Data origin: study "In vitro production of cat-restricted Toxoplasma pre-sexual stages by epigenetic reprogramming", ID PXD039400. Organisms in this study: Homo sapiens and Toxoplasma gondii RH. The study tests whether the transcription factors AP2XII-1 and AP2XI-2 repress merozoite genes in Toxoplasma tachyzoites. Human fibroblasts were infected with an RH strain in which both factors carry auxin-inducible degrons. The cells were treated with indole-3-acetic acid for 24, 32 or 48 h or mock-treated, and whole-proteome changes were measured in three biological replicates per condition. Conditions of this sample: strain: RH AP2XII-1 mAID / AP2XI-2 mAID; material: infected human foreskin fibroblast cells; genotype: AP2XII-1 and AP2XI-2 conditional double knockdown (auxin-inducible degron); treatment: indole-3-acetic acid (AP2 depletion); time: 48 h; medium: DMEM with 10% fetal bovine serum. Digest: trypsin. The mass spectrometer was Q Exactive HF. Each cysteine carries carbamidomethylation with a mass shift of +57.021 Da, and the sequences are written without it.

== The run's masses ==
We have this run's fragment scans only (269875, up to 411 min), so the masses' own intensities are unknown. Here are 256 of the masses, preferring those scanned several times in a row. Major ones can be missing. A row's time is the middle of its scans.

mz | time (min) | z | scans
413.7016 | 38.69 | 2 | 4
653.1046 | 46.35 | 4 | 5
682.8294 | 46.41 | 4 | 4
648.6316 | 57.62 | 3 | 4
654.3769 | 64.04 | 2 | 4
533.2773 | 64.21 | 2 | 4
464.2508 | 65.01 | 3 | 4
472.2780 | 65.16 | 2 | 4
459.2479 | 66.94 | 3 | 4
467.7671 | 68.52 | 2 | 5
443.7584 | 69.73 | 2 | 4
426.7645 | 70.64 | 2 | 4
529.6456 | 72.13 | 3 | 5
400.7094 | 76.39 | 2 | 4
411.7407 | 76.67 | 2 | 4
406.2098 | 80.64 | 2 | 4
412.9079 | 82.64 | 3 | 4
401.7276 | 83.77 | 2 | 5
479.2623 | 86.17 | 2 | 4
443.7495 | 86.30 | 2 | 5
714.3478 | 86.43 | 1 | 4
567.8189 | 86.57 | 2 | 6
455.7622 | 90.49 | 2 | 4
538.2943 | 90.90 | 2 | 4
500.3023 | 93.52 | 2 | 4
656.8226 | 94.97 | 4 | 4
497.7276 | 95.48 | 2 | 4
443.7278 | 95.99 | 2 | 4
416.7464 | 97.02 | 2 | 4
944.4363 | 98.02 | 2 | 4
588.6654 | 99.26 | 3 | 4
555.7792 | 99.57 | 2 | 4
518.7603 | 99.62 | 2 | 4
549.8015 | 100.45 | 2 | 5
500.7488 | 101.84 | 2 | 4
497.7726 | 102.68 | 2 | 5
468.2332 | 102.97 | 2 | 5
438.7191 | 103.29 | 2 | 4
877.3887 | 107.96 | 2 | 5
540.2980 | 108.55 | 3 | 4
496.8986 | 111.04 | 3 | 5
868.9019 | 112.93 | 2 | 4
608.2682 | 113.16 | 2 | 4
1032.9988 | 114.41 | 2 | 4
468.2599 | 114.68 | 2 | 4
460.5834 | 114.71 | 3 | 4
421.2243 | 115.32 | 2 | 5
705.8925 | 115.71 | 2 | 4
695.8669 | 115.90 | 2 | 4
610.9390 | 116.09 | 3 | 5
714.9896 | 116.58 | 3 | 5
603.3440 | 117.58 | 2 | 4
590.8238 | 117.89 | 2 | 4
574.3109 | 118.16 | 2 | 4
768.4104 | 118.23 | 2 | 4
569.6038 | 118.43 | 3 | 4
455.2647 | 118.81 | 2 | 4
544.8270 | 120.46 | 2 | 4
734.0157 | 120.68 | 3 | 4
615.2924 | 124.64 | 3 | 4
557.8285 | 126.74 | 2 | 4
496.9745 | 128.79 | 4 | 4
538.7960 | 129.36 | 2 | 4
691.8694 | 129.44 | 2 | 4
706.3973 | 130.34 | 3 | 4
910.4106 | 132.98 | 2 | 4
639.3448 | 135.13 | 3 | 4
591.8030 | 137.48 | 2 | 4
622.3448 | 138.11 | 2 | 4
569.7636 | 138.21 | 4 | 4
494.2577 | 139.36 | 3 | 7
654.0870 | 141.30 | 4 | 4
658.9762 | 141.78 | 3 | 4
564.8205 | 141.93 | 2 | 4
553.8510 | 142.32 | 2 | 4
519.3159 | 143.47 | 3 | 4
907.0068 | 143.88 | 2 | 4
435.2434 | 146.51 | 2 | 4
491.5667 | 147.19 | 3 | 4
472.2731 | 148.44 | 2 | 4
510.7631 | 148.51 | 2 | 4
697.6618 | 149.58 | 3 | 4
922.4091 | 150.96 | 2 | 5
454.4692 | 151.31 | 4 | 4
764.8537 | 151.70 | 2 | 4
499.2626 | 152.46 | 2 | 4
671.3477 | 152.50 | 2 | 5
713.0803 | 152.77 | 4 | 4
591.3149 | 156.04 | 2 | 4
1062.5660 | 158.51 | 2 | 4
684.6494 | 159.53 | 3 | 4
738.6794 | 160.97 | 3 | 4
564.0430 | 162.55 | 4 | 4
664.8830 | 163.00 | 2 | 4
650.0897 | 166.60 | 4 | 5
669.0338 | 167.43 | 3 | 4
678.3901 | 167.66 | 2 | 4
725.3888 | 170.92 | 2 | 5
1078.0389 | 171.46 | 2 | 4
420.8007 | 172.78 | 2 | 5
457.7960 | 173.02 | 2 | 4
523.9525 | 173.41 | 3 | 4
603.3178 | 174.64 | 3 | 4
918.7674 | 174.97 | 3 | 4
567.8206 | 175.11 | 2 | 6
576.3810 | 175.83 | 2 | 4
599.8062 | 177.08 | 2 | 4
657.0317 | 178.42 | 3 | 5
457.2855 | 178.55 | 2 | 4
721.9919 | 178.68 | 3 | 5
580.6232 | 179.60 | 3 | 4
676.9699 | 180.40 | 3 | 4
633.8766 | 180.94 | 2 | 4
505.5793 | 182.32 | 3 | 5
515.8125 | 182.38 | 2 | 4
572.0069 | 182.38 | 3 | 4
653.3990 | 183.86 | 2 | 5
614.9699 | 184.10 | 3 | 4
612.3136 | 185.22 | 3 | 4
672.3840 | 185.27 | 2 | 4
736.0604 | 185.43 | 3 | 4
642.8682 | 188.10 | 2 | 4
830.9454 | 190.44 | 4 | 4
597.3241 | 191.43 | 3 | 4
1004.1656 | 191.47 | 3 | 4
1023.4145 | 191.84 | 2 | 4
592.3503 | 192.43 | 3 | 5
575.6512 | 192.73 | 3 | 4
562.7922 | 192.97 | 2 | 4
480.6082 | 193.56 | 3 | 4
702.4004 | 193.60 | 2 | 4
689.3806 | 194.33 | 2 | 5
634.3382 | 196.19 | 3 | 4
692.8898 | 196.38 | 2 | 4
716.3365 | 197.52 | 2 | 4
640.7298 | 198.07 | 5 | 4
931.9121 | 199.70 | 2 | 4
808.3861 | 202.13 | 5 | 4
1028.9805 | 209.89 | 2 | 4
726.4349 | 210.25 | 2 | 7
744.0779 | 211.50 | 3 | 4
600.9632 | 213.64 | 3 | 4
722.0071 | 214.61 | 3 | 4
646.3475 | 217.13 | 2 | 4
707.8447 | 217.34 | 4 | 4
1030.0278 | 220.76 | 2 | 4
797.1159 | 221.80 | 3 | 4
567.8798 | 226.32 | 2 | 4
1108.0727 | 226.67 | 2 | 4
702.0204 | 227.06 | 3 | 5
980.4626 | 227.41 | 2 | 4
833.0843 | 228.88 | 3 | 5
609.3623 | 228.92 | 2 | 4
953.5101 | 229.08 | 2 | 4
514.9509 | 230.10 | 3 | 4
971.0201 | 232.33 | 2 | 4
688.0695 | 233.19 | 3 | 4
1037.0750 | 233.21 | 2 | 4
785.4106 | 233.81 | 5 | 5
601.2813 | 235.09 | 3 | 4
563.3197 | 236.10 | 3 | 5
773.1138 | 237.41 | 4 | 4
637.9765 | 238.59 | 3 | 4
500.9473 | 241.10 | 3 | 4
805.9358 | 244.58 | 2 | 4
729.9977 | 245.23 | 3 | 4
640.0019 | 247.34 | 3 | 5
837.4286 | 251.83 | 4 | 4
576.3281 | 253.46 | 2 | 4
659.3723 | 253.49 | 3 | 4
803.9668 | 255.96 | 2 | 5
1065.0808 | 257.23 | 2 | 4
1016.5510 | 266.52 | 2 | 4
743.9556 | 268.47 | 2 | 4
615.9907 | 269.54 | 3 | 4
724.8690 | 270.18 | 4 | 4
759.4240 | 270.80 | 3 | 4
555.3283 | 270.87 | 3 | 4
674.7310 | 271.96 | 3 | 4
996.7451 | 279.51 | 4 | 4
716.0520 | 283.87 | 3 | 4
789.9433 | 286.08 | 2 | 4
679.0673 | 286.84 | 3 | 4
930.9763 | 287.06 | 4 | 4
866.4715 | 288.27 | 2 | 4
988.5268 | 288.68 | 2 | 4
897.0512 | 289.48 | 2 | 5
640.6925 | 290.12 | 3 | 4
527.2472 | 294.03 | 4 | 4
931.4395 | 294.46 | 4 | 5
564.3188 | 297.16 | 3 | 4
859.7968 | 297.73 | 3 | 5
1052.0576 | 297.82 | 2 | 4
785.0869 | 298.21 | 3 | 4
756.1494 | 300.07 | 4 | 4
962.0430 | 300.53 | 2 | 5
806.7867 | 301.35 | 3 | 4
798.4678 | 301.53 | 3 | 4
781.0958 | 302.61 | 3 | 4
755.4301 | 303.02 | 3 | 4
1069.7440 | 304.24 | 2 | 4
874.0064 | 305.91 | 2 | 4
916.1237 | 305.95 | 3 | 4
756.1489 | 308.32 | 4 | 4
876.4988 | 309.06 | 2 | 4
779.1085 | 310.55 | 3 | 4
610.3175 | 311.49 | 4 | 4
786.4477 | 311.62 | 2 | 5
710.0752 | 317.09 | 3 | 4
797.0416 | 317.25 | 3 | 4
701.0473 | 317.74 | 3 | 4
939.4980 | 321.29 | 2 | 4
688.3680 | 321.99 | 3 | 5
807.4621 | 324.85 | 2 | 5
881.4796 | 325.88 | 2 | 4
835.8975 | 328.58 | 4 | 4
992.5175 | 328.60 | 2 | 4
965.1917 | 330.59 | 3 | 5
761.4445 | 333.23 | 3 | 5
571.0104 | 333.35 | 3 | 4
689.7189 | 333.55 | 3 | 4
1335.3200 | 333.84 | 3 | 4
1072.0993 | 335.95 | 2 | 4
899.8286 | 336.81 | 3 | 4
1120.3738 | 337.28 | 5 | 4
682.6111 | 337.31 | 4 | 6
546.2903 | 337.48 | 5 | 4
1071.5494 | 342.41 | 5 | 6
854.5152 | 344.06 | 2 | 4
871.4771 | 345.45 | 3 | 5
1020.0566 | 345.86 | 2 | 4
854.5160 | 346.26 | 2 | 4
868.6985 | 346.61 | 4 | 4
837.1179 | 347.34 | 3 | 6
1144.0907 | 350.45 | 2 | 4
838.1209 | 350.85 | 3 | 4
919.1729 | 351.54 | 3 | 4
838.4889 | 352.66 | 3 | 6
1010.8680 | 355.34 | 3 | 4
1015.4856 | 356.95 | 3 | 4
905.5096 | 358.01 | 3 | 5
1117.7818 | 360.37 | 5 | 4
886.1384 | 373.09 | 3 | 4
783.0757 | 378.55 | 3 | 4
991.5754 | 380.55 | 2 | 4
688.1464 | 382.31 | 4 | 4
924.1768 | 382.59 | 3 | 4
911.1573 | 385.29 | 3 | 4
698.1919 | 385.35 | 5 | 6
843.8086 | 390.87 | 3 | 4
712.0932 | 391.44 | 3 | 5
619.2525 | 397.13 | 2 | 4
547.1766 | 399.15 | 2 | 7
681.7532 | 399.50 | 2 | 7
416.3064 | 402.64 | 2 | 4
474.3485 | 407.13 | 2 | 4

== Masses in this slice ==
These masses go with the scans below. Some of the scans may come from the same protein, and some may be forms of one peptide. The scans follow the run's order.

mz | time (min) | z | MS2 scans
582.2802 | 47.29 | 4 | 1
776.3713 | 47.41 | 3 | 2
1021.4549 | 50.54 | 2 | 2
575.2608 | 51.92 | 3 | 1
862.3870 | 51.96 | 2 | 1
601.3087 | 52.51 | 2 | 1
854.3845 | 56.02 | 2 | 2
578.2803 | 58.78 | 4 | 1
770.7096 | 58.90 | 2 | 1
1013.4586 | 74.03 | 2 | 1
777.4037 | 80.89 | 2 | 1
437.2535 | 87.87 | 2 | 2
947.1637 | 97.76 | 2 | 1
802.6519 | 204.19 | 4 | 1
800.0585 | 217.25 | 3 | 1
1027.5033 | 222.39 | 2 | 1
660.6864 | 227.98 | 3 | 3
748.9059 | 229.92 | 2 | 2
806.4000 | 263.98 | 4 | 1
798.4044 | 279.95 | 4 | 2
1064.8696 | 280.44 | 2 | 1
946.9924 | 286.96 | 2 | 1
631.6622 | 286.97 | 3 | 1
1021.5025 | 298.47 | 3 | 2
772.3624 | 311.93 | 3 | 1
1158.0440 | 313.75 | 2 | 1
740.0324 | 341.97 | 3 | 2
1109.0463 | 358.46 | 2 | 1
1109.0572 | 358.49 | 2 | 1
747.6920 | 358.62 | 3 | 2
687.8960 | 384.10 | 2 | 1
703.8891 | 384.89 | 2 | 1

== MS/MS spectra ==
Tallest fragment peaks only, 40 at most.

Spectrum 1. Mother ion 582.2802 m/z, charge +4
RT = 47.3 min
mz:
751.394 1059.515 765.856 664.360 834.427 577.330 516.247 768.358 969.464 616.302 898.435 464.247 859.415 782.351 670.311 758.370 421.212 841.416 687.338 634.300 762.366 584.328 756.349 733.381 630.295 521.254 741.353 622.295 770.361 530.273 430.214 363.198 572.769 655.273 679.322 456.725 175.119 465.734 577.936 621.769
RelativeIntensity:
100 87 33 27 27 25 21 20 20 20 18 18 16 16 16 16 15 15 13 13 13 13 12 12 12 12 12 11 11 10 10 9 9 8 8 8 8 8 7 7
Ions assigned:
- y1+ +R, 175.119
- y3+ +ST, 363.198
- y4+ +T, 464.247
- y5+ +L, 577.330
- y6+ +S, 664.360
- y7+ +S, 751.394
- y8+ +M[Oxidation], 898.435
- y9+ +A, 969.464
- y12++ +PSN, 634.300
- b5+, 616.302
- b6+ +A, 687.338
- b7+ +A, 758.370
- b8+ +T, 859.415
- b8++, 430.214
- b9++ +A, 465.734
- b10+ +E, 1059.515
- b12++ +PS, 622.295
- b13++ +N, 679.322
- y7-H2O+, 733.381
- y8-CH4SO+, 834.427
- b6-NH3+, 670.311
- b7-NH3+, 741.353
- b8-H2O+, 841.416
- b8-H2O++, 421.212
- b9-H2O++, 456.725
- b10-H2O++, 521.254
Best candidate: RKTDDAATAEPSNAM[Oxidation]SSLTSTR (prob. 99%)
From: Bifunctional dihydrofolate reductase-thymidylate synthase (Q07422, Toxoplasma gondii)

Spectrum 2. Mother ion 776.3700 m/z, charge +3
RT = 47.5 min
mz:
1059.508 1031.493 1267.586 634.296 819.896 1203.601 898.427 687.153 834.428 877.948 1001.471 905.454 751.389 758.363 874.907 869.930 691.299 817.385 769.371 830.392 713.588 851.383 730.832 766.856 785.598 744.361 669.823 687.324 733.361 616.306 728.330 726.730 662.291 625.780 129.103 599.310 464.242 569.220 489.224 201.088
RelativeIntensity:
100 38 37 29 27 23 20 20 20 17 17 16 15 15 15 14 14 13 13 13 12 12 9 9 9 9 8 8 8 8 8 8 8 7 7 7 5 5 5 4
Ions assigned:
- y4+, 464.242
- y7+ +SSL, 751.389
- y8+ +M[Oxidation], 898.427
- y12+, 1267.586
- y12++, 634.296
- b5+, 616.306
- b7+ +AA, 758.363
- b10+ +TAE, 1059.508
- y8-CH4SO+, 834.428
- y12-NH3++, 625.780
Best candidate: RKTDDAATAEPSNAM[Oxidation]SSLTSTR with an M+1 precursor (prob. 60%)
From: Bifunctional dihydrofolate reductase-thymidylate synthase (Q07422, Toxoplasma gondii), if the peptide is right

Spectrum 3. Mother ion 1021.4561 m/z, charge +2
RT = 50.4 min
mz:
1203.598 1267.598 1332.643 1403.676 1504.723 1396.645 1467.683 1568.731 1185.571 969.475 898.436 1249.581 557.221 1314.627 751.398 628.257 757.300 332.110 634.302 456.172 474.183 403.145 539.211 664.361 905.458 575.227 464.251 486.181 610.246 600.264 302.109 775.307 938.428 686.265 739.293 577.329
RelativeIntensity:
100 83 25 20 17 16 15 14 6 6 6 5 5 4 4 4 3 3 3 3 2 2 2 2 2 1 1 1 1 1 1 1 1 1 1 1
Compared with scan 1, this peptide measures about 284.19 Da lighter. The peaks in common include scan 1's y4+, y5+, y6+, y7+, y8+, y9+ and y12++. Moved by the same mass: scan 1's b5+ to 332.110 (b3+ here), b6+ to 403.145 (b4+ here), b7+ to 474.183 (b5+ here), b8+ to 575.227 (b6+ here), b10+ to 775.307 (b8+ here).
Ions assigned:
- y4+, 464.251
- y5+ +L, 577.329
- y6+ +S, 664.361
- y7+ +S, 751.398
- y8+ +M[Oxidation], 898.436
- y9+ +A, 969.475
- y12+ +PSN, 1267.598
- y12++, 634.302
- y13+ +E, 1396.645
- y14+ +A, 1467.683
- y15+ +T, 1568.731
- b3+ +TDD, 332.110
- b4+ +A, 403.145
- b5+ +A, 474.183
- b6+ +T, 575.227
- b8+ +AE, 775.307
- y12-CH4SO+, 1203.598
- y12-H2O+, 1249.581
- y13-CH4SO+, 1332.643
- y14-CH4SO+, 1403.676
- y15-CH4SO+, 1504.723
- b5-H2O+, 456.172
- b6-H2O+, 557.221
- b7-H2O+, 628.257
- b8-H2O+, 757.300
Best candidate: TDDAATAEPSNAM[Oxidation]SSLTSTR (prob. 99%)
From: Bifunctional dihydrofolate reductase-thymidylate synthase (Q07422, Toxoplasma gondii)

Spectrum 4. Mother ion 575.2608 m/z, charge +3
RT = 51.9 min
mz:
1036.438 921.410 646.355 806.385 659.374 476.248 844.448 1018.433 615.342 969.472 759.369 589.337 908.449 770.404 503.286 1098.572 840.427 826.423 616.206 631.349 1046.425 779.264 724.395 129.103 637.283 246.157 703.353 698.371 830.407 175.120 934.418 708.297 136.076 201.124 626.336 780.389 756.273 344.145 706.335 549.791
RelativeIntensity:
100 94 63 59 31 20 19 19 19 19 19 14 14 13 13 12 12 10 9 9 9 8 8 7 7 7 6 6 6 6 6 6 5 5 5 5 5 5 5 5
Ions assigned:
- y4+, 503.286
- y6+ +GV, 659.374
- y8+ +GQ, 844.448
- b5+, 616.206
- b6+ +Y, 779.264
- y1-H2O+, 129.103
- y7-NH3+, 770.404
- immonium Y, 136.076
Best candidate: DM[Oxidation]HTDYTGQGVDQLK (prob. 90%)
From: Bifunctional dihydrofolate reductase-thymidylate synthase (Q07422, Toxoplasma gondii)

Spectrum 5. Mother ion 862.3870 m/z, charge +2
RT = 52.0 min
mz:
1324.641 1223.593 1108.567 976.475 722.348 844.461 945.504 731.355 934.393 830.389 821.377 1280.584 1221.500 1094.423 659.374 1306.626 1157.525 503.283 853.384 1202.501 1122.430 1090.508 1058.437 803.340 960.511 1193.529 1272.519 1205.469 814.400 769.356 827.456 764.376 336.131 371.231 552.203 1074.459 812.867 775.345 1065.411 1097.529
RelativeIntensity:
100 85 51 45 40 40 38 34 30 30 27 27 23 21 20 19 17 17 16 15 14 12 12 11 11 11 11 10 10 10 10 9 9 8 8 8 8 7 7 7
The same neutral mass as scan 4, in a different charge state and at about the same time. The peaks in common include that scan's y4+, y6+ and y8+.
Ions assigned:
- y4+, 503.283
- y6+ +GV, 659.374
- y8+ +GQ, 844.461
- y9+ +T, 945.504
- y10+ +Y, 1108.567
- y11+ +D, 1223.593
- y12+ +T, 1324.641
- y13++ +H, 731.355
- b9+, 1065.411
- b10+ +G, 1122.430
- b11+ +V, 1221.500
- y3-NH3+, 371.231
- y12-H2O+, 1306.626
- y13-H2O++, 722.348
- b3-CH4SO+, 336.131
- b5-CH4SO+, 552.203
- b12-CH4SO+, 1272.519
- a10+, 1094.423
- precursor-CH4SO++, 830.389
- precursor-H2O++, 853.384
Best candidate: DM[Oxidation]HTDYTGQGVDQLK (prob. 99%)
From: Bifunctional dihydrofolate reductase-thymidylate synthase (Q07422, Toxoplasma gondii)

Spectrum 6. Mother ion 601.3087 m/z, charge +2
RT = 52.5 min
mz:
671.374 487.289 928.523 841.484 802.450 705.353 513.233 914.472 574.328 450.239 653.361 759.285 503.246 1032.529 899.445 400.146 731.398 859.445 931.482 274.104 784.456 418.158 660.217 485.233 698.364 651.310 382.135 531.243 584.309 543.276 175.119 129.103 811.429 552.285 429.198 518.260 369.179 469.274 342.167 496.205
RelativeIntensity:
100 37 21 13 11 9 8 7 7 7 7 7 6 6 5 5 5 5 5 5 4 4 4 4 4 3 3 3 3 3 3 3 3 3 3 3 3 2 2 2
Ions assigned:
- y5+, 487.289
- y6+ +S, 574.328
- y7+ +P, 671.374
- y8+ +L, 784.456
- y9+ +G, 841.484
- y10+ +S, 928.523
- b3+ +TGD, 274.104
- b5+ +SG, 418.158
- b6+ +L, 531.243
- y1-H2O+, 129.103
- y5-H2O+, 469.274
- y7-H2O+, 653.361
- b5-H2O+, 400.146
- b6-H2O+, 513.233
- a6+, 503.246
- internal-PSPS, 369.179
Best candidate: TGDSGLPSPSVGK (prob. 99%)
From: Bifunctional dihydrofolate reductase-thymidylate synthase (Q07422, Toxoplasma gondii)

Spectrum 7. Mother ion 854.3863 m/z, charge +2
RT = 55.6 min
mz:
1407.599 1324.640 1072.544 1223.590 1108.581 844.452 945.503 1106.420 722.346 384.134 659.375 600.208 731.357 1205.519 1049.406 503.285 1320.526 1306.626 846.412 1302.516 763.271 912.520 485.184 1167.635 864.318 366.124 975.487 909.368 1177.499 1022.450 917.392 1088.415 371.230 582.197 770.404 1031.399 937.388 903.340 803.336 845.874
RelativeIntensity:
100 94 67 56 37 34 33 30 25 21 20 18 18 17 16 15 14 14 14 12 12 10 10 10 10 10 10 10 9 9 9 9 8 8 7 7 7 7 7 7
Against scan 5, this peptide measures about 16.00 Da lighter. Shared peaks include that scan's y4+, y6+, y8+, y9+, y10+, y11+, y12+ and y13++. Moved by the same mass: scan 5's b9+ to 1049.406, b10+ to 1106.420.
Ions assigned:
- y4+, 503.285
- y6+ +GV, 659.375
- y8+ +GQ, 844.452
- y9+ +T, 945.503
- y10+ +Y, 1108.581
- y11+ +D, 1223.590
- y12+ +T, 1324.640
- y13++ +H, 731.357
- b3+ +DMH, 384.134
- b4+ +T, 485.184
- b5+ +D, 600.208
- b6+ +Y, 763.271
- b7+ +T, 864.318
- b9+ +GQ, 1049.406
- b10+ +G, 1106.420
- b12+ +VD, 1320.526
- y3-NH3+, 371.230
- y7-NH3+, 770.404
- y12-H2O+, 1306.626
- y13-H2O++, 722.346
- b3-H2O+, 366.124
- b5-H2O+, 582.197
- b8-H2O+, 903.340
- b9-H2O+, 1031.399
- b10-H2O+, 1088.415
- b12-H2O+, 1302.516
- precursor-NH3++, 845.874
Best candidate: DMHTDYTGQGVDQLK (prob. 99%)
From: Bifunctional dihydrofolate reductase-thymidylate synthase (Q07422, Toxoplasma gondii)

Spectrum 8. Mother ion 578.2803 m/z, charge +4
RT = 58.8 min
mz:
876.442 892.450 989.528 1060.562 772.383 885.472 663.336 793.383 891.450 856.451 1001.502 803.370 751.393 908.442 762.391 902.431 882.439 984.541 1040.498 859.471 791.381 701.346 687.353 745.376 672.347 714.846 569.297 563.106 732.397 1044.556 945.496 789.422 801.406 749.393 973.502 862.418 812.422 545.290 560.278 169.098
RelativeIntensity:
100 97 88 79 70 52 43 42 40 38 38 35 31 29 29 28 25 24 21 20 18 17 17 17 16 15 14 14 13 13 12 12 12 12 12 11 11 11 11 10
Against scan 1, the neutral mass is about 16.00 Da lighter. Recurring here: that scan's b6+ and y7+. Moved by the same mass: that scan's y8+ to 882.439.
Ions assigned:
- y7+, 751.393
- y8+ +M, 882.439
- b6+, 687.353
- b14++, 714.846
- y16-H2O++, 803.370
Best candidate: RKTDDAATAEPSNAMSSLTSTR (prob. 60%)
From: Bifunctional dihydrofolate reductase-thymidylate synthase (Q07422, Toxoplasma gondii), if the peptide is right

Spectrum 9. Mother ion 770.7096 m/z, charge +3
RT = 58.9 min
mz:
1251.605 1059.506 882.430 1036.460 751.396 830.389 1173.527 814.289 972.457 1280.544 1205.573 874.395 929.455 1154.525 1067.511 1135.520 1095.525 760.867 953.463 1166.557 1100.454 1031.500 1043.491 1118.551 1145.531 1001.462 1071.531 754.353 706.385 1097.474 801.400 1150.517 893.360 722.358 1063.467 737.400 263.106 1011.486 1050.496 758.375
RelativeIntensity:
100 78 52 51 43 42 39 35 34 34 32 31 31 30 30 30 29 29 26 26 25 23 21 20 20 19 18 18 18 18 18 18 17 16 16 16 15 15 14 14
Relative to scan 1, this peptide measures about 15.98 Da lighter. Shared peaks include scan 1's b7+, b10+ and y7+. Moved by the same mass: that scan's y9+ to 953.463.
Ions assigned:
- y7+, 751.396
- y8+ +M, 882.430
- y9+ +A, 953.463
- y10+ +N, 1067.511
- y11+ +S, 1154.525
- y12+ +P, 1251.605
- b7+, 758.375
- b10+ +TAE, 1059.506
- y10-NH3+, 1050.496
Best candidate: RKTDDAATAEPSNAMSSLTSTR (prob. 90%)
From: Bifunctional dihydrofolate reductase-thymidylate synthase (Q07422, Toxoplasma gondii)

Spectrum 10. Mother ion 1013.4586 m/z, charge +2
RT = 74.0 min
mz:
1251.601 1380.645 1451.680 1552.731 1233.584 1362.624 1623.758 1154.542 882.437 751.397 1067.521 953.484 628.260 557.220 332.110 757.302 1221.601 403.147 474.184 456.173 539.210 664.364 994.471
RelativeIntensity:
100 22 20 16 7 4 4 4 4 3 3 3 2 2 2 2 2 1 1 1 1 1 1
Against scan 3, this peptide measures about 15.99 Da lighter. Shared peaks include that scan's b3+, b4+, b5+, y6+ and y7+. Moved by the same mass: scan 3's y8+ to 882.437, y12+ to 1251.601, y13+ to 1380.645, y14+ to 1451.680, y15+ to 1552.731.
Ions assigned:
- y6+, 664.364
- y7+ +S, 751.397
- y8+ +M, 882.437
- y10+ +NA, 1067.521
- y11+ +S, 1154.542
- y12+ +P, 1251.601
- y13+ +E, 1380.645
- y14+ +A, 1451.680
- y15+ +T, 1552.731
- y16+ +A, 1623.758
- b3+ +TDD, 332.110
- b4+ +A, 403.147
- b5+ +A, 474.184
- y12-H2O+, 1233.584
- y13-H2O+, 1362.624
- b5-H2O+, 456.173
- b6-H2O+, 557.220
- b7-H2O+, 628.260
- b8-H2O+, 757.302
Best candidate: TDDAATAEPSNAMSSLTSTR (prob. 99%)
From: Bifunctional dihydrofolate reductase-thymidylate synthase (Q07422, Toxoplasma gondii)

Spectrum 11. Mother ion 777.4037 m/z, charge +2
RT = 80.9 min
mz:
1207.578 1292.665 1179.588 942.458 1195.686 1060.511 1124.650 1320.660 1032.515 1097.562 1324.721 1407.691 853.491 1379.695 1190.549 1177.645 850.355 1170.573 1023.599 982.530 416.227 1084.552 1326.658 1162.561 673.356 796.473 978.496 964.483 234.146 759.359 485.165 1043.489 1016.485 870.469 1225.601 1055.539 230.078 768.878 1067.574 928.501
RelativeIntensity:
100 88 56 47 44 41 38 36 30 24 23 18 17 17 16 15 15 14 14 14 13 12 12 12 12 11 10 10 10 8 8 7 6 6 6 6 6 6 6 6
Ions assigned:
- y2+ +SK, 234.146
- y8+, 1023.599
- y9+ +T, 1124.650
- y10+ +A, 1195.686
- y11+ +E, 1324.721
- b2+ +DN, 230.078
- b9+, 1060.511
- b10+ +F, 1207.578
- b11+ +I, 1320.660
- b12+ +S, 1407.691
- b9-NH3+, 1043.489
- b10-NH3+, 1190.549
- a9+, 1032.515
- a10+, 1179.588
- a11+, 1292.665
- a12+, 1379.695
Best candidate: DNEATYRPIFISK (prob. 99%)
From: Bifunctional dihydrofolate reductase-thymidylate synthase (Q07422, Toxoplasma gondii)

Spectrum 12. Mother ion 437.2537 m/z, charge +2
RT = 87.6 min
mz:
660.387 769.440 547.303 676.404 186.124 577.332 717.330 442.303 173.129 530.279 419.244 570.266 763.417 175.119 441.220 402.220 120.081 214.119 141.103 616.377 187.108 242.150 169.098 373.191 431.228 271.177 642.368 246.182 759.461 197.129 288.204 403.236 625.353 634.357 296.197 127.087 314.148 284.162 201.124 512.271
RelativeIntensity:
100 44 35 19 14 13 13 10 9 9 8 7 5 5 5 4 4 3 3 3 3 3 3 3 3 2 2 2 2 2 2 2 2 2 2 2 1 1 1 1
Ions assigned:
- y1+ +R, 175.119
- y2+ +L, 288.204
- y3+ +M, 419.244
- y4+ +Q, 547.303
- y5+ +I, 660.387
- y6+ +V, 759.461
- b2+ +NV, 214.119
- y2-NH3+, 271.177
- y3-NH3+, 402.220
- y4-NH3+, 530.279
- a2+, 186.124
- internal-IQ, 242.150
- internal-IQM, 373.191
Best candidate: NVIQMLR (prob. 99%)
From: Bifunctional dihydrofolate reductase-thymidylate synthase (Q07422, Toxoplasma gondii)

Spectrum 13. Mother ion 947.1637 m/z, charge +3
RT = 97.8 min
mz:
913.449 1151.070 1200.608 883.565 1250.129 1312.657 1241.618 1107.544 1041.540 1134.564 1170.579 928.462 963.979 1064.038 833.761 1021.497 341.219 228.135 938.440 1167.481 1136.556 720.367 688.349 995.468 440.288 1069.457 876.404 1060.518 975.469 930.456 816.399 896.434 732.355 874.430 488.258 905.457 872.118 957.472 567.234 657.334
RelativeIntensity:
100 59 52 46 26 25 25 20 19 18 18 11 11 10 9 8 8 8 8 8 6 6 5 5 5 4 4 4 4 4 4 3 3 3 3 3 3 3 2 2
Ions assigned:
- y4+, 488.258
- y6+ +AE, 688.349
- y7+ +Q, 816.399
- y8+ +P, 913.449
- y9+ +K, 1041.540
- y10+ +E, 1170.579
- y11+ +A, 1241.618
- y12+ +A, 1312.657
- y17++, 963.979
- y19++ +SL, 1064.038
- y20++ +S, 1107.544
- y21++ +S, 1151.070
- y22++ +V, 1200.608
- y23++ +V, 1250.129
- y23+++, 833.761
- b2+ +LN, 228.135
- b3+ +I, 341.219
- b4+ +V, 440.288
- y8-NH3+, 896.434
Best candidate: LNIVVSSSLKEEDIAAEKPQAEGQQR (prob. 99%)
From: Bifunctional dihydrofolate reductase-thymidylate synthase (Q07422, Toxoplasma gondii)

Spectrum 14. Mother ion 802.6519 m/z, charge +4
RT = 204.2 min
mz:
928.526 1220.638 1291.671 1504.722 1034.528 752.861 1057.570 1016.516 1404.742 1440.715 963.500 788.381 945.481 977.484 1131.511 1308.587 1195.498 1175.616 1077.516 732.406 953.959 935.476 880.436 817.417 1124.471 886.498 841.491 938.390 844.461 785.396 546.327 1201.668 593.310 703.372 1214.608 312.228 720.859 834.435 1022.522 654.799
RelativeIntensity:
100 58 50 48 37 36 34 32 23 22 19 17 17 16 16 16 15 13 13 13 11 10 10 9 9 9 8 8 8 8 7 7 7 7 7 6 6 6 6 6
Ions assigned:
- y7+, 938.390
- y8+ +W, 1124.471
- y9+ +A, 1195.498
- y10+ +L, 1308.587
- y10++, 654.799
- y12+ +PV, 1504.722
- y12++, 752.861
- y13++ +A, 788.381
- y15++ +AI, 880.436
- b9+, 963.500
- b10+ +A, 1034.528
- y9-CH4SO+, 1131.511
- y12-CH4SO+, 1440.715
- y12-CH4SO++, 720.859
- b8-H2O+, 817.417
- b9-H2O+, 945.481
- b10-H2O+, 1016.516
Best candidate: ETTPVHGLQAPSSAAAIAPVLAWM[Oxidation]DEEDRK with an M+1 precursor (prob. 90%)
From: Bifunctional dihydrofolate reductase-thymidylate synthase (Q07422, Toxoplasma gondii)

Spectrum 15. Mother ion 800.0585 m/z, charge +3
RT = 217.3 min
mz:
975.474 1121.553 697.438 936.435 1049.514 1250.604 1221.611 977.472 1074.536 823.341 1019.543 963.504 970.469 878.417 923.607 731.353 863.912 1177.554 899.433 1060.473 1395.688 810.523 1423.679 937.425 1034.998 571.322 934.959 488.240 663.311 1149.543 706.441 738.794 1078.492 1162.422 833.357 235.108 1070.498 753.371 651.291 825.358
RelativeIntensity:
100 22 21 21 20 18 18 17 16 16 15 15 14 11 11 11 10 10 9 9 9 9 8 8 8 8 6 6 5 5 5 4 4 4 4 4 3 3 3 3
Ions assigned:
- y5+, 571.322
- y6+ +C, 731.353
- y7+ +F, 878.417
- y8+ +P, 975.474
- y8++, 488.240
- y9+ +V, 1074.536
- y10+ +F, 1221.611
- y15++, 863.912
- y16++ +A, 899.433
- y17++ +A, 934.959
- y18++ +A, 970.469
- b12+, 1078.492
- b13+ +V, 1177.554
- b15+ +FV, 1423.679
- b12-H2O+, 1060.473
- a15+, 1395.688
Best candidate: STAAQAAAPAESVFVPFCPELGR and a sodium ion in place of a proton (+21.982 Da), position not fixed by the fragments (prob. 90%)
From: Bifunctional dihydrofolate reductase-thymidylate synthase (Q07422, Toxoplasma gondii)

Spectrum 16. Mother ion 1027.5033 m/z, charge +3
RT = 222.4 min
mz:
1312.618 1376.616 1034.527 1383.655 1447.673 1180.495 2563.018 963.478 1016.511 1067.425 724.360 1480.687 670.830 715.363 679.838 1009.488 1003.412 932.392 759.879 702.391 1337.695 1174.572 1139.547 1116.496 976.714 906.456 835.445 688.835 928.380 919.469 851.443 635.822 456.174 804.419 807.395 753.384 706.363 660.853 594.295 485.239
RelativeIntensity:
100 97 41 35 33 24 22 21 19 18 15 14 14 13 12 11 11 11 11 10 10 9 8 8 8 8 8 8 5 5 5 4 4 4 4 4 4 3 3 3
Ions assigned:
- y8+, 1067.425
- y9+ +L, 1180.495
- y11+ +PV, 1376.616
- y12+ +A, 1447.673
- b8+, 835.445
- b9+ +Q, 963.478
- b10+ +A, 1034.527
- b14++, 688.835
- b15++ +A, 724.360
- b16++ +A, 759.879
- y8-CH4SO+, 1003.412
- y9-CH4SO+, 1116.496
- y11-CH4SO+, 1312.618
- y12-CH4SO+, 1383.655
- y14-H2O++, 807.395
- b10-H2O+, 1016.511
- b14-H2O++, 679.838
- b15-H2O++, 715.363
- internal-PSSAAA, 485.239
Best candidate: ETTPVHGLQAPSSAAAIAPVLAWM[Oxidation]DEEDR with an M+2 precursor (prob. 85%)
From: Bifunctional dihydrofolate reductase-thymidylate synthase (Q07422, Toxoplasma gondii)

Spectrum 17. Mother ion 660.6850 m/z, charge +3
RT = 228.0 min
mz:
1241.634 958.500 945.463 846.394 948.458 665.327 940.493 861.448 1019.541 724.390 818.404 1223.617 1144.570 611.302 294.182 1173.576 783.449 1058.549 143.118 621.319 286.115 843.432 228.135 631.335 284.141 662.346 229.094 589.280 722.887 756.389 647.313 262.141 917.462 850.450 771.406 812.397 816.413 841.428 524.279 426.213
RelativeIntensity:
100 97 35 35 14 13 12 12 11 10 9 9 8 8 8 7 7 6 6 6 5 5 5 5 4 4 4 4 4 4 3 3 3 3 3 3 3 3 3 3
Ions assigned:
- y2+ +FK, 294.182
- y5+ +TTD, 611.302
- y6+ +L, 724.390
- y7+ +H, 861.448
- y8+ +P, 958.500
- y9+ +W, 1144.570
- y10+ +P, 1241.634
- y10++, 621.319
- b3+ +GIG, 228.135
- b17++, 917.462
- y7-H2O+, 843.432
- y8-H2O+, 940.493
- y10-H2O+, 1223.617
- a2+, 143.118
- internal-NN, 229.094
- internal-PW, 284.141
- internal-NNG, 286.115
- internal-PWPHL, 631.335
- internal-PHLTTD, 665.327
Best candidate: GIGINNGLPWPHLTTDFK (prob. 99%)
From: Bifunctional dihydrofolate reductase-thymidylate synthase (Q07422, Toxoplasma gondii)

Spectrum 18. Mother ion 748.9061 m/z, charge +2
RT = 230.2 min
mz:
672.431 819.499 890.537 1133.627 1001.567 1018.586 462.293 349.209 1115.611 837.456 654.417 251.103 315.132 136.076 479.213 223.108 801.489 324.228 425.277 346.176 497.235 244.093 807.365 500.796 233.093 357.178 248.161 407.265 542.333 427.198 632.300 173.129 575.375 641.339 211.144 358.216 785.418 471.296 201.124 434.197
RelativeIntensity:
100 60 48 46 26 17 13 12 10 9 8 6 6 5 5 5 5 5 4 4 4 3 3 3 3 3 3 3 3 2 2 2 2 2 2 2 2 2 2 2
Ions assigned:
- y2+ +TK, 248.161
- y3+ +T, 349.209
- y4+ +L, 462.293
- y5+ +L, 575.375
- y6+ +P, 672.431
- y7+ +F, 819.499
- y8+ +A, 890.537
- y10+ +DQ, 1133.627
- b2+ +YS, 251.103
- b4+ +LD, 479.213
- y6-H2O+, 654.417
- y7-H2O+, 801.489
- y9-NH3+, 1001.567
- y9-H2O++, 500.796
- y10-H2O+, 1115.611
- b2-H2O+, 233.093
- b3-H2O+, 346.176
- b7-H2O+, 807.365
- a2+, 223.108
- internal-SL-CO, 173.129
- internal-SL, 201.124
- internal-PL, 211.144
- internal-DQ, 244.093
- internal-DQA, 315.132
- internal-PLL, 324.228
- internal-LDQ, 357.178
- internal-FPL, 358.216
- internal-PLLT, 425.277
- internal-FPLL, 471.296
- immonium Y, 136.076
Best candidate: YSLDQAFPLLTTK (prob. 99%)
From: Bifunctional dihydrofolate reductase-thymidylate synthase (Q07422, Toxoplasma gondii)

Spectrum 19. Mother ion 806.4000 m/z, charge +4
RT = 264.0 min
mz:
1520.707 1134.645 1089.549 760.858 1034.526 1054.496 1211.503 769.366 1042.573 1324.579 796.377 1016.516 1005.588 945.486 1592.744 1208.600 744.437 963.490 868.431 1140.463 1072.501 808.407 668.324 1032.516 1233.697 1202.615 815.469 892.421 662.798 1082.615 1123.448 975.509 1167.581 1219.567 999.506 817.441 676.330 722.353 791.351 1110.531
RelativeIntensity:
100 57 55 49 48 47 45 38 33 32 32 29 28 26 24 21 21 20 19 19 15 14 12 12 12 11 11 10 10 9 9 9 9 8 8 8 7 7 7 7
Ions assigned:
- y5+, 676.330
- y6+ +D, 791.351
- y8+ +W[Dioxidation]M, 1140.463
- y9+ +A, 1211.503
- y10+ +L, 1324.579
- y10++, 662.798
- y12+ +PV, 1520.707
- y12++, 760.858
- y13++ +A, 796.377
- b7+, 722.353
- b9+ +LQ, 963.490
- b10+ +A, 1034.526
- y8-NH3+, 1123.448
- b9-H2O+, 945.486
- b10-H2O+, 1016.516
Best candidate: ETTPVHGLQAPSSAAAIAPVLAW[Dioxidation]MDEEDRK (prob. 30%) or ETTPVHGLQAPSSAAAIAPVLAWM[Dioxidation]DEEDRK (prob. 10%)
Localization is not certain.
From: Bifunctional dihydrofolate reductase-thymidylate synthase (Q07422, Toxoplasma gondii), if the peptide is right

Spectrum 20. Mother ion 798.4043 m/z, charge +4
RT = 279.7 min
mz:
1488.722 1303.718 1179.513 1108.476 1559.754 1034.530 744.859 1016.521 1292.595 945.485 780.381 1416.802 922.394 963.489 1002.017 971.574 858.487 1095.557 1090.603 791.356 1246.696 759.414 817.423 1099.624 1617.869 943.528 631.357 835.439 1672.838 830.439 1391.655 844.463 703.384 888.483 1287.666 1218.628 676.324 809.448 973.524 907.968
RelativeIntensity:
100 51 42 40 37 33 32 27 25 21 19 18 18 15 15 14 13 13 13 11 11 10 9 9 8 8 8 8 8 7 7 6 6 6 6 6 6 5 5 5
Ions assigned:
- y5+, 676.324
- y6+ +D, 791.356
- y7+ +M, 922.394
- y8+ +W, 1108.476
- y9+ +A, 1179.513
- y10+ +L, 1292.595
- y11+ +V, 1391.655
- y12+ +P, 1488.722
- y12++, 744.859
- y13+ +A, 1559.754
- y13++, 780.381
- y14+ +I, 1672.838
- y16++ +AA, 907.968
- b8+, 835.439
- b9+ +Q, 963.489
- b10+ +A, 1034.530
- b12+ +PS, 1218.628
- b8-H2O+, 817.423
- b9-H2O+, 945.485
- b10-H2O+, 1016.521
Best candidate: ETTPVHGLQAPSSAAAIAPVLAWMDEEDRK (prob. 99%)
From: Bifunctional dihydrofolate reductase-thymidylate synthase (Q07422, Toxoplasma gondii)
Probably mixed in: AEGEGGNSAEALGFQLVQHFSLK/3 at m/z 797.07, with y5+ 631.357, y6+ 759.414, y7+ 858.487, y8+ 971.574, y9+ 1099.624, y10+ 1246.696, y11+ 1303.718, y12+ 1416.802

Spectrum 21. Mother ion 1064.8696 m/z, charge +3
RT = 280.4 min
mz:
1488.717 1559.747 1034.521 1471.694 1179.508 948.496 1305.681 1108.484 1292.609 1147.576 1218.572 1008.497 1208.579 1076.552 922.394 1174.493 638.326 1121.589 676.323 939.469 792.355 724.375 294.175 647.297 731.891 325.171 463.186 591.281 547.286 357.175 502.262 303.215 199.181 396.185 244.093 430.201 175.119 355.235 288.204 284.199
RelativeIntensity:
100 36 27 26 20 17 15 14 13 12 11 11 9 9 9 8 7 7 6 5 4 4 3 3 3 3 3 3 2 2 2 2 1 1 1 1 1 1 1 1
Ions assigned:
- y2+ +RK, 303.215
- y4+ +ED, 547.286
- y5+ +E, 676.323
- y6++ +D, 396.185
- y7+ +M, 922.394
- y8+ +W, 1108.484
- y9+ +A, 1179.508
- y10+ +L, 1292.609
- y12+ +PV, 1488.717
- y13+ +A, 1559.747
- b10+, 1034.521
- b15++, 724.375
- y12-NH3+, 1471.694
- internal-VLA, 284.199
Best candidate: ETTPVHGLQAPSSAAAIAPVLAWMDEEDRK with an M+2 precursor (prob. 90%)
From: Bifunctional dihydrofolate reductase-thymidylate synthase (Q07422, Toxoplasma gondii)

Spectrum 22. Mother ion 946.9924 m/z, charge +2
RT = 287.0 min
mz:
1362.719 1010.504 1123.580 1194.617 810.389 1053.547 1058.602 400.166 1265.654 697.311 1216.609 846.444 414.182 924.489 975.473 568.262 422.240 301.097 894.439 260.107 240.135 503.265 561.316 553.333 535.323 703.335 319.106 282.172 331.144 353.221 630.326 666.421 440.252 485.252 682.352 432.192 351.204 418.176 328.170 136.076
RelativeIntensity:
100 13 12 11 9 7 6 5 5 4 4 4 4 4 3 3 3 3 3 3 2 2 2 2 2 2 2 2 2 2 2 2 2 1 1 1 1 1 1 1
Ions assigned:
- y4+, 568.262
- y5+ +E, 697.311
- y6+ +L, 810.389
- y8+ +SL, 1010.504
- y9+ +L, 1123.580
- y10+ +A, 1194.617
- y11+ +A, 1265.654
- y12+ +P, 1362.719
- b2+ +VC, 260.107
- b3+ +A, 331.144
- b4+ +S, 418.176
- b4-H2O+, 400.166
- internal-PAA, 240.135
- internal-CAS-H2O, 301.097
- internal-CAS, 319.106
- internal-LPAA, 353.221
- internal-CASL, 432.192
- internal-PAALS, 440.252
- internal-PAALSL, 553.333
- immonium Y, 136.076
Best candidate: VCASLPAALSLLEEEYK (prob. 99%)
From: Bifunctional dihydrofolate reductase-thymidylate synthase (Q07422, Toxoplasma gondii)

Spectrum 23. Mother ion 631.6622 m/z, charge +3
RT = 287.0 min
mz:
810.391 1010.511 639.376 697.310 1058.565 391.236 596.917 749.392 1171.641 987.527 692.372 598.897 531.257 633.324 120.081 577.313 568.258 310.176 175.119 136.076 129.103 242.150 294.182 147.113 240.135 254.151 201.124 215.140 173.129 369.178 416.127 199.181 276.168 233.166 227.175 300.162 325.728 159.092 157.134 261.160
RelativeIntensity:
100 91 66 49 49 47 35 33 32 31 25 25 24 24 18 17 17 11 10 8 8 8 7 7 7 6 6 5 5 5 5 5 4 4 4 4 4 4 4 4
Same neutral mass as scan 22, at another charge and at about the same time. The peaks in common include that scan's y4+, y5+, y6+ and y8+.
Ions assigned:
- y1+ +K, 147.113
- y2+ +Y, 310.176
- y4+ +EE, 568.258
- y5+ +E, 697.310
- y6+ +L, 810.391
- y8+ +SL, 1010.511
- y11++ +AAL, 633.324
- b5+, 531.257
- y1-H2O+, 129.103
- internal-SL-CO, 173.129
- internal-LL-CO, 199.181
- internal-SL, 201.124
- internal-LL, 227.175
- internal-PAA, 240.135
- immonium Y, 136.076
Best candidate: VCASLPAALSLLEEEYK (prob. 99%)
From: Bifunctional dihydrofolate reductase-thymidylate synthase (Q07422, Toxoplasma gondii)

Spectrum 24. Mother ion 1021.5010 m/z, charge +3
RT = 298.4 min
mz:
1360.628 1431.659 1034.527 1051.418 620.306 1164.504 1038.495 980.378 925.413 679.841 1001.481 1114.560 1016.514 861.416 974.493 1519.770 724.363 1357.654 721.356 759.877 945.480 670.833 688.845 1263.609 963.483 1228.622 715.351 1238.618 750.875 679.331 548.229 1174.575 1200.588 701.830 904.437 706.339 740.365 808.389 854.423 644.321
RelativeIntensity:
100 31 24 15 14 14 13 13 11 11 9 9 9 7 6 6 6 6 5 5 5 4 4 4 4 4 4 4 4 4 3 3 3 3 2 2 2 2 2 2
Compared with scan 20, the neutral mass is about 128.11 Da lighter. Shared peaks include scan 20's b9+ and b10+. Shifted by that mass: scan 20's y5+ to 548.229 (y4+ here), y8+ to 980.378 (y7+ here), y9+ to 1051.418 (y8+ here), y10+ to 1164.504 (y9+ here), y12+ to 1360.628 (y11+ here).
Ions assigned:
- y4+, 548.229
- y7+ +WMD, 980.378
- y8+ +A, 1051.418
- y9+ +L, 1164.504
- y11+ +PV, 1360.628
- y12+ +A, 1431.659
- y14++ +AI, 808.389
- b9+, 963.483
- b10+ +A, 1034.527
- b14++, 688.845
- b15++ +A, 724.363
- b16++ +A, 759.877
- y26-NH3++, 1357.654
- b9-H2O+, 945.480
- b10-H2O+, 1016.514
- b11-NH3+, 1114.560
- b12-H2O+, 1200.588
- b13-H2O++, 644.321
- b14-H2O++, 679.841
- b15-H2O++, 715.351
- b16-H2O++, 750.875
Best candidate: ETTPVHGLQAPSSAAAIAPVLAWMDEEDR (prob. 90%)
From: Bifunctional dihydrofolate reductase-thymidylate synthase (Q07422, Toxoplasma gondii)
Probably mixed in: GVFHGIENFINEASYM[Oxidation]SILGM[Oxidation]TPGFGDK/3 at m/z 1021.82, with y6+ 620.306, y7+ 721.356, y9+ 925.413, b9+ 1001.481, y10+ 1038.495, y12+ 1238.618

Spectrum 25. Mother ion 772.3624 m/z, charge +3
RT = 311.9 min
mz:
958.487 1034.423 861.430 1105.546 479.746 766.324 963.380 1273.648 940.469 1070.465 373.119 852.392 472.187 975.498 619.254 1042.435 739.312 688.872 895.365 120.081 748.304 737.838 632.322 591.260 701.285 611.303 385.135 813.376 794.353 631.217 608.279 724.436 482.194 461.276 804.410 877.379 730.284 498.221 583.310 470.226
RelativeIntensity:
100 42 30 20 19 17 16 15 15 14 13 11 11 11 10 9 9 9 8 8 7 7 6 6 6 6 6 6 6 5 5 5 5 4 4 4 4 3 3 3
Ions assigned:
- y4+, 461.276
- y7+ +DDI, 804.410
- y8+ +G, 861.430
- y9+ +P, 958.487
- y9++, 479.746
- y10+ +F, 1105.546
- y12+ +PA, 1273.648
- b6+, 748.304
- b7+ +F, 895.365
- b8+ +F, 1042.435
- y9-H2O+, 940.469
- b5-H2O+, 631.217
- b6-H2O+, 730.284
- internal-PCD, 373.119
- internal-PGDD, 385.135
- internal-PCDV, 472.187
- internal-PGDDI, 498.221
- internal-PGDDIL, 611.303
- internal-PCDVF, 619.254
- internal-PCDVFF, 766.324
- immonium F, 120.081
Best candidate: EFPCDVFFPAFPGDDILSNK (prob. 90%)
From: Bifunctional dihydrofolate reductase-thymidylate synthase (Q07422, Toxoplasma gondii)

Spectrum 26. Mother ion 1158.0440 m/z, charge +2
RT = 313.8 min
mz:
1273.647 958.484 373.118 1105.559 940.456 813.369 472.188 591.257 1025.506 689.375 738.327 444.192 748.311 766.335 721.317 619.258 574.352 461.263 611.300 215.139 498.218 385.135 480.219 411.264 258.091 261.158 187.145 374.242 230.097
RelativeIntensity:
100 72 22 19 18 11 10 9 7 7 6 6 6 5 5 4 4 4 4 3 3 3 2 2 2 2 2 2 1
The same neutral mass as scan 25, in a different charge state, but 2 min later. Shared peaks include that scan's b6+, y9+, y10+ and y12+.
Ions assigned:
- y2+ +NK, 261.158
- y4+ +LS, 461.263
- y5+ +I, 574.352
- y6+ +D, 689.375
- y9+ +PGD, 958.484
- y10+ +F, 1105.559
- y12+ +PA, 1273.647
- b6+, 748.311
- y9-H2O+, 940.456
- internal-PC-CO, 230.097
- internal-PC, 258.091
- internal-PCD, 373.118
- internal-PGDD, 385.135
- internal-PCDV, 472.188
- internal-PGDDI, 498.218
- internal-PGDDIL, 611.300
- internal-PCDVF, 619.258
Best candidate: EFPCDVFFPAFPGDDILSNK (prob. 90%)
From: Bifunctional dihydrofolate reductase-thymidylate synthase (Q07422, Toxoplasma gondii)

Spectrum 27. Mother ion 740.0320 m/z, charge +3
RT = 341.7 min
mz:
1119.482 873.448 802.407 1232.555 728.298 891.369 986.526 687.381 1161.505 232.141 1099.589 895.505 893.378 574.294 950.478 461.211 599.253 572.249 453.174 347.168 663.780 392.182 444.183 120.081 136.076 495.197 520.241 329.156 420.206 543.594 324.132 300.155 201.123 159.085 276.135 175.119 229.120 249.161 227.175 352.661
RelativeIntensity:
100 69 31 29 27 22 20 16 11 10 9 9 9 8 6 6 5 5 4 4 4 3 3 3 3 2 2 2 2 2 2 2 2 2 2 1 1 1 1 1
Ions assigned:
- y1+ +R, 175.119
- y2+ +G, 232.141
- y3+ +N[Deamidated], 347.168
- y4+ +N, 461.211
- y5+ +I, 574.294
- y6+ +I, 687.381
- y7+ +D, 802.407
- y8+ +A, 873.448
- y9+ +I, 986.526
- b3+ +GHE, 324.132
- b4+ +E, 453.174
- b6+ +FQ, 728.298
- b7+ +Y, 891.369
- b9+ +LD, 1119.482
- b10+ +L, 1232.555
- y3-H2O+, 329.156
- y4-NH3+, 444.183
- internal-LD-CO, 201.123
- internal-LI, 227.175
- internal-LD, 229.120
- internal-FQ, 276.135
- internal-IAD, 300.155
- internal-YLD, 392.182
- internal-QYLD, 520.241
- immonium F, 120.081
- immonium Y, 136.076
Best candidate: GHEEFQYLDLIADIINN[Deamidated]GR (prob. 98%)
From: Bifunctional dihydrofolate reductase-thymidylate synthase (Q07422, Toxoplasma gondii)

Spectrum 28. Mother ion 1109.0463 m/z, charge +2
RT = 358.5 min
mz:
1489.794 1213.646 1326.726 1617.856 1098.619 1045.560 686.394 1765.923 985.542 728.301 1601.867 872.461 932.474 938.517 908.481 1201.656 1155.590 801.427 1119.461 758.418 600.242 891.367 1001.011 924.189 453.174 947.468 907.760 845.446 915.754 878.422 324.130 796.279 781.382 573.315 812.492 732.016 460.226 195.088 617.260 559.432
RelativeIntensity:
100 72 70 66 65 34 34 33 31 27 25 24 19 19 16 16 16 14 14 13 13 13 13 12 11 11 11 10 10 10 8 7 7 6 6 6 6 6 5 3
Compared with scan 27, this peptide measures about 1.00 Da lighter. Shared peaks include scan 27's b3+, b4+, b6+, b7+ and b9+. Shifted by that mass: that scan's y4+ to 460.226, y6+ to 686.394, y7+ to 801.427, y8+ to 872.461, y9+ to 985.542.
Ions assigned:
- y4+, 460.226
- y5+ +I, 573.315
- y6+ +I, 686.394
- y7+ +D, 801.427
- y8+ +A, 872.461
- y9+ +I, 985.542
- y10+ +L, 1098.619
- y11+ +D, 1213.646
- y12+ +L, 1326.726
- y13+ +Y, 1489.794
- y14+ +Q, 1617.856
- b2+ +GH, 195.088
- b3+ +E, 324.130
- b4+ +E, 453.174
- b5+ +F, 600.242
- b6+ +Q, 728.301
- b7+ +Y, 891.367
- b9+ +LD, 1119.461
Best candidate: GHEEFQYLDLIADIINNGR (prob. 90%)
From: Bifunctional dihydrofolate reductase-thymidylate synthase (Q07422, Toxoplasma gondii)

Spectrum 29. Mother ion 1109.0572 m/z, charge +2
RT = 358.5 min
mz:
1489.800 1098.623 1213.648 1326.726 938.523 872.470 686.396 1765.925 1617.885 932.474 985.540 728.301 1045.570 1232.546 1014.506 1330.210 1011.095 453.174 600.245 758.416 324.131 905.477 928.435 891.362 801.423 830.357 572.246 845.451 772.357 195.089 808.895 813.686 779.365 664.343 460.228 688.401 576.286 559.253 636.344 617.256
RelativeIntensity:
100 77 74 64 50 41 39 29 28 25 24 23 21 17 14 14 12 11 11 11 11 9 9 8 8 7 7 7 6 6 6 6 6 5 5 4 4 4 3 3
The same precursor as scan 28 and at about the same time. The peaks in common include scan 28's y7+, y8+, y9+, y10+, y11+, y12+, y13+ and y14+.
Ions assigned:
- y4+, 460.228
- y6+ +II, 686.396
- y7+ +D, 801.423
- y8+ +A, 872.470
- y9+ +I, 985.540
- y10+ +L, 1098.623
- y11+ +D, 1213.648
- y12+ +L, 1326.726
- y13+ +Y, 1489.800
- y14+ +Q, 1617.885
- b2+ +GH, 195.089
- b3+ +E, 324.131
- b4+ +E, 453.174
- b5+ +F, 600.245
- b6+ +Q, 728.301
- b7+ +Y, 891.362
- b10+ +LDL, 1232.546
- a5+, 572.246
Best candidate: GHEEFQYLDLIADIINNGR (prob. 99%)
From: Bifunctional dihydrofolate reductase-thymidylate synthase (Q07422, Toxoplasma gondii)

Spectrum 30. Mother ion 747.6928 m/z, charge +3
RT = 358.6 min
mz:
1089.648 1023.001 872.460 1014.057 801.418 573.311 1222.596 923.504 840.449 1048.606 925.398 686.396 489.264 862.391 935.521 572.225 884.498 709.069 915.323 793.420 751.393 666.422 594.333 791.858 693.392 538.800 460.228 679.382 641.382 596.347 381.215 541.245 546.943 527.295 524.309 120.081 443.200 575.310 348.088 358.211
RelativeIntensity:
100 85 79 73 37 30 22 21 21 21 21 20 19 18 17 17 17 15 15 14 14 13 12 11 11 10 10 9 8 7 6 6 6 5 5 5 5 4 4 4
Ions assigned:
- y4+, 460.228
- y5+ +I, 573.311
- y6+ +I, 686.396
- y7+ +D, 801.418
- y8+ +A, 872.460
- b3+ +GHE[Cation:Al], 348.088
- b7+, 915.323
- b9++ +LD, 572.225
- y4-NH3+, 443.200
- immonium F, 120.081
Best candidate: GHEEFQYLDLIADIINNGR, carrying an aluminium ion in place of three protons (+23.958 Da) at an undetermined site (prob. 40%)
From: Bifunctional dihydrofolate reductase-thymidylate synthase (Q07422, Toxoplasma gondii), if the peptide is right

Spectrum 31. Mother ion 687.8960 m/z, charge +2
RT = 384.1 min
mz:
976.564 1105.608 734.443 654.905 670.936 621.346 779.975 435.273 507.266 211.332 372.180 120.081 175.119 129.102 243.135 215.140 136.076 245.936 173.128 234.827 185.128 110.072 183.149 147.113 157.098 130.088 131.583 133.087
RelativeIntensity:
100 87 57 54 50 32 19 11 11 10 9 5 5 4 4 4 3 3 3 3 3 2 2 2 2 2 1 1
Ions assigned:
- y1+ +R, 175.119
- y3+ +FI, 435.273
- y4+ +W, 621.346
- y5+ +L, 734.443
- y7+ +EL, 976.564
- y8+ +E, 1105.608
- b2+ +GV, 157.098
- a2+, 129.102
- internal-LE-CO, 215.140
- internal-LE, 243.135
- internal-LEE, 372.180
- immonium F, 120.081
Best candidate: GVLEELLWFIR (prob. 99%)
From: Bifunctional dihydrofolate reductase-thymidylate synthase (Q07422, Toxoplasma gondii)

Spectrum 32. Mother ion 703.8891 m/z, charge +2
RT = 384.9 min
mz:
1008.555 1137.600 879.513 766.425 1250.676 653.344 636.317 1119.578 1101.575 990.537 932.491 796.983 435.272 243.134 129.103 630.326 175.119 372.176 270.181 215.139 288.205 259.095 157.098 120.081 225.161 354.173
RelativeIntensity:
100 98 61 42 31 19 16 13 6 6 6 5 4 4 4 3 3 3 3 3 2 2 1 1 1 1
Compared with scan 31, the neutral mass is about 31.99 Da heavier. Shared peaks include that scan's b2+, y1+ and y3+. Moved by the same mass: scan 31's y4+ to 653.344, y5+ to 766.425, y7+ to 1008.555, y8+ to 1137.600.
Ions assigned:
- y1+ +R, 175.119
- y2+ +I, 288.205
- y3+ +F, 435.272
- y4+ +W[Dioxidation], 653.344
- y5+ +L, 766.425
- y6+ +L, 879.513
- y7+ +E, 1008.555
- y8+ +E, 1137.600
- y9+ +L, 1250.676
- b2+ +GV, 157.098
- b3+ +L, 270.181
- b9+, 1119.578
- y4-NH3+, 636.317
- y7-H2O+, 990.537
- b9-H2O+, 1101.575
- a2+, 129.103
- internal-LE-CO, 215.139
- internal-LE, 243.134
- internal-EE, 259.095
- internal-LEE, 372.176
- immonium F, 120.081
Best candidate: GVLEELLW[Dioxidation]FIR (prob. 90%)
From: Bifunctional dihydrofolate reductase-thymidylate synthase (Q07422, Toxoplasma gondii)

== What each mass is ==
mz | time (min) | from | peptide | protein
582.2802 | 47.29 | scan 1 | RKTDDAATAEPSNAM[Oxidation]SSLTSTR | Bifunctional dihydrofolate reductase-thymidylate synthase (Q07422)
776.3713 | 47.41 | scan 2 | RKTDDAATAEPSNAM[Oxidation]SSLTSTR with an M+1 precursor (uncertain) | Bifunctional dihydrofolate reductase-thymidylate synthase (Q07422), if the peptide is right
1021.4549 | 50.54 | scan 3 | TDDAATAEPSNAM[Oxidation]SSLTSTR | Bifunctional dihydrofolate reductase-thymidylate synthase (Q07422)
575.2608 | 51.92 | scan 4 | DM[Oxidation]HTDYTGQGVDQLK | Bifunctional dihydrofolate reductase-thymidylate synthase (Q07422)
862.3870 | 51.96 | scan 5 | DM[Oxidation]HTDYTGQGVDQLK | Bifunctional dihydrofolate reductase-thymidylate synthase (Q07422)
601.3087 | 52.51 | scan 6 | TGDSGLPSPSVGK | Bifunctional dihydrofolate reductase-thymidylate synthase (Q07422)
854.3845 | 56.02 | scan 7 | DMHTDYTGQGVDQLK | Bifunctional dihydrofolate reductase-thymidylate synthase (Q07422)
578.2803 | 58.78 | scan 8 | RKTDDAATAEPSNAMSSLTSTR (uncertain) | Bifunctional dihydrofolate reductase-thymidylate synthase (Q07422), if the peptide is right
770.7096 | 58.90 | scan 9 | RKTDDAATAEPSNAMSSLTSTR | Bifunctional dihydrofolate reductase-thymidylate synthase (Q07422)
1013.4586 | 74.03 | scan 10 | TDDAATAEPSNAMSSLTSTR | Bifunctional dihydrofolate reductase-thymidylate synthase (Q07422)
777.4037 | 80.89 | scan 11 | DNEATYRPIFISK | Bifunctional dihydrofolate reductase-thymidylate synthase (Q07422)
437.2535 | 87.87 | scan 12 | NVIQMLR | Bifunctional dihydrofolate reductase-thymidylate synthase (Q07422)
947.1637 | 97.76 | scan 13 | LNIVVSSSLKEEDIAAEKPQAEGQQR | Bifunctional dihydrofolate reductase-thymidylate synthase (Q07422)
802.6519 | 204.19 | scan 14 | ETTPVHGLQAPSSAAAIAPVLAWM[Oxidation]DEEDRK with an M+1 precursor | Bifunctional dihydrofolate reductase-thymidylate synthase (Q07422)
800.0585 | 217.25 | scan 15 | STAAQAAAPAESVFVPFCPELGR and a sodium ion in place of a proton (+21.982 Da), position not fixed by the fragments | Bifunctional dihydrofolate reductase-thymidylate synthase (Q07422)
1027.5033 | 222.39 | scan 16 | ETTPVHGLQAPSSAAAIAPVLAWM[Oxidation]DEEDR with an M+2 precursor | Bifunctional dihydrofolate reductase-thymidylate synthase (Q07422)
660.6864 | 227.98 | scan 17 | GIGINNGLPWPHLTTDFK | Bifunctional dihydrofolate reductase-thymidylate synthase (Q07422)
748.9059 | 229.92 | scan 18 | YSLDQAFPLLTTK | Bifunctional dihydrofolate reductase-thymidylate synthase (Q07422)
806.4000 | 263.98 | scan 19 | ETTPVHGLQAPSSAAAIAPVLAW[Dioxidation]MDEEDRK (only a guess) | Bifunctional dihydrofolate reductase-thymidylate synthase (Q07422), if the peptide is right
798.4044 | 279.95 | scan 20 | ETTPVHGLQAPSSAAAIAPVLAWMDEEDRK | Bifunctional dihydrofolate reductase-thymidylate synthase (Q07422)
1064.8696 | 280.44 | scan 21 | ETTPVHGLQAPSSAAAIAPVLAWMDEEDRK with an M+2 precursor | Bifunctional dihydrofolate reductase-thymidylate synthase (Q07422)
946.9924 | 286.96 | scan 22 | VCASLPAALSLLEEEYK | Bifunctional dihydrofolate reductase-thymidylate synthase (Q07422)
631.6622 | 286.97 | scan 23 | VCASLPAALSLLEEEYK | Bifunctional dihydrofolate reductase-thymidylate synthase (Q07422)
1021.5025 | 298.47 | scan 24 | ETTPVHGLQAPSSAAAIAPVLAWMDEEDR | Bifunctional dihydrofolate reductase-thymidylate synthase (Q07422)
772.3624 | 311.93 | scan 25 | EFPCDVFFPAFPGDDILSNK | Bifunctional dihydrofolate reductase-thymidylate synthase (Q07422)
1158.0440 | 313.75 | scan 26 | EFPCDVFFPAFPGDDILSNK | Bifunctional dihydrofolate reductase-thymidylate synthase (Q07422)
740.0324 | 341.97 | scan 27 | GHEEFQYLDLIADIINN[Deamidated]GR | Bifunctional dihydrofolate reductase-thymidylate synthase (Q07422)
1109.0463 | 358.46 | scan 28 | GHEEFQYLDLIADIINNGR | Bifunctional dihydrofolate reductase-thymidylate synthase (Q07422)
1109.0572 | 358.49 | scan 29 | GHEEFQYLDLIADIINNGR | Bifunctional dihydrofolate reductase-thymidylate synthase (Q07422)
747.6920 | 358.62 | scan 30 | GHEEFQYLDLIADIINNGR with an aluminium ion in place of three protons (+23.958 Da); the site is not settled (only a guess) | Bifunctional dihydrofolate reductase-thymidylate synthase (Q07422), if the peptide is right
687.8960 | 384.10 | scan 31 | GVLEELLWFIR | Bifunctional dihydrofolate reductase-thymidylate synthase (Q07422)
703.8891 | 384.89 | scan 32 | GVLEELLW[Dioxidation]FIR | Bifunctional dihydrofolate reductase-thymidylate synthase (Q07422)

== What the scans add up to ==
- Scans 1, 3, 4, 5, 6, 7, 9, 10, 11, 12, 13, 14, 15, 16, 17, 18, 20, 21, 22, 23, 24, 25, 26, 27, 28, 29, 31 and 32: 16 peptides of Bifunctional dihydrofolate reductase-thymidylate synthase (Q07422, Toxoplasma gondii). These scans cover residues 16-33, 60-72, 98-123, 126-142, 177-219, 222-234, 252-303, 321-339, 359-371, 377-387 and 442-463 of its 610 residues. Scans 2, 8, 19 and 30 may belong here too.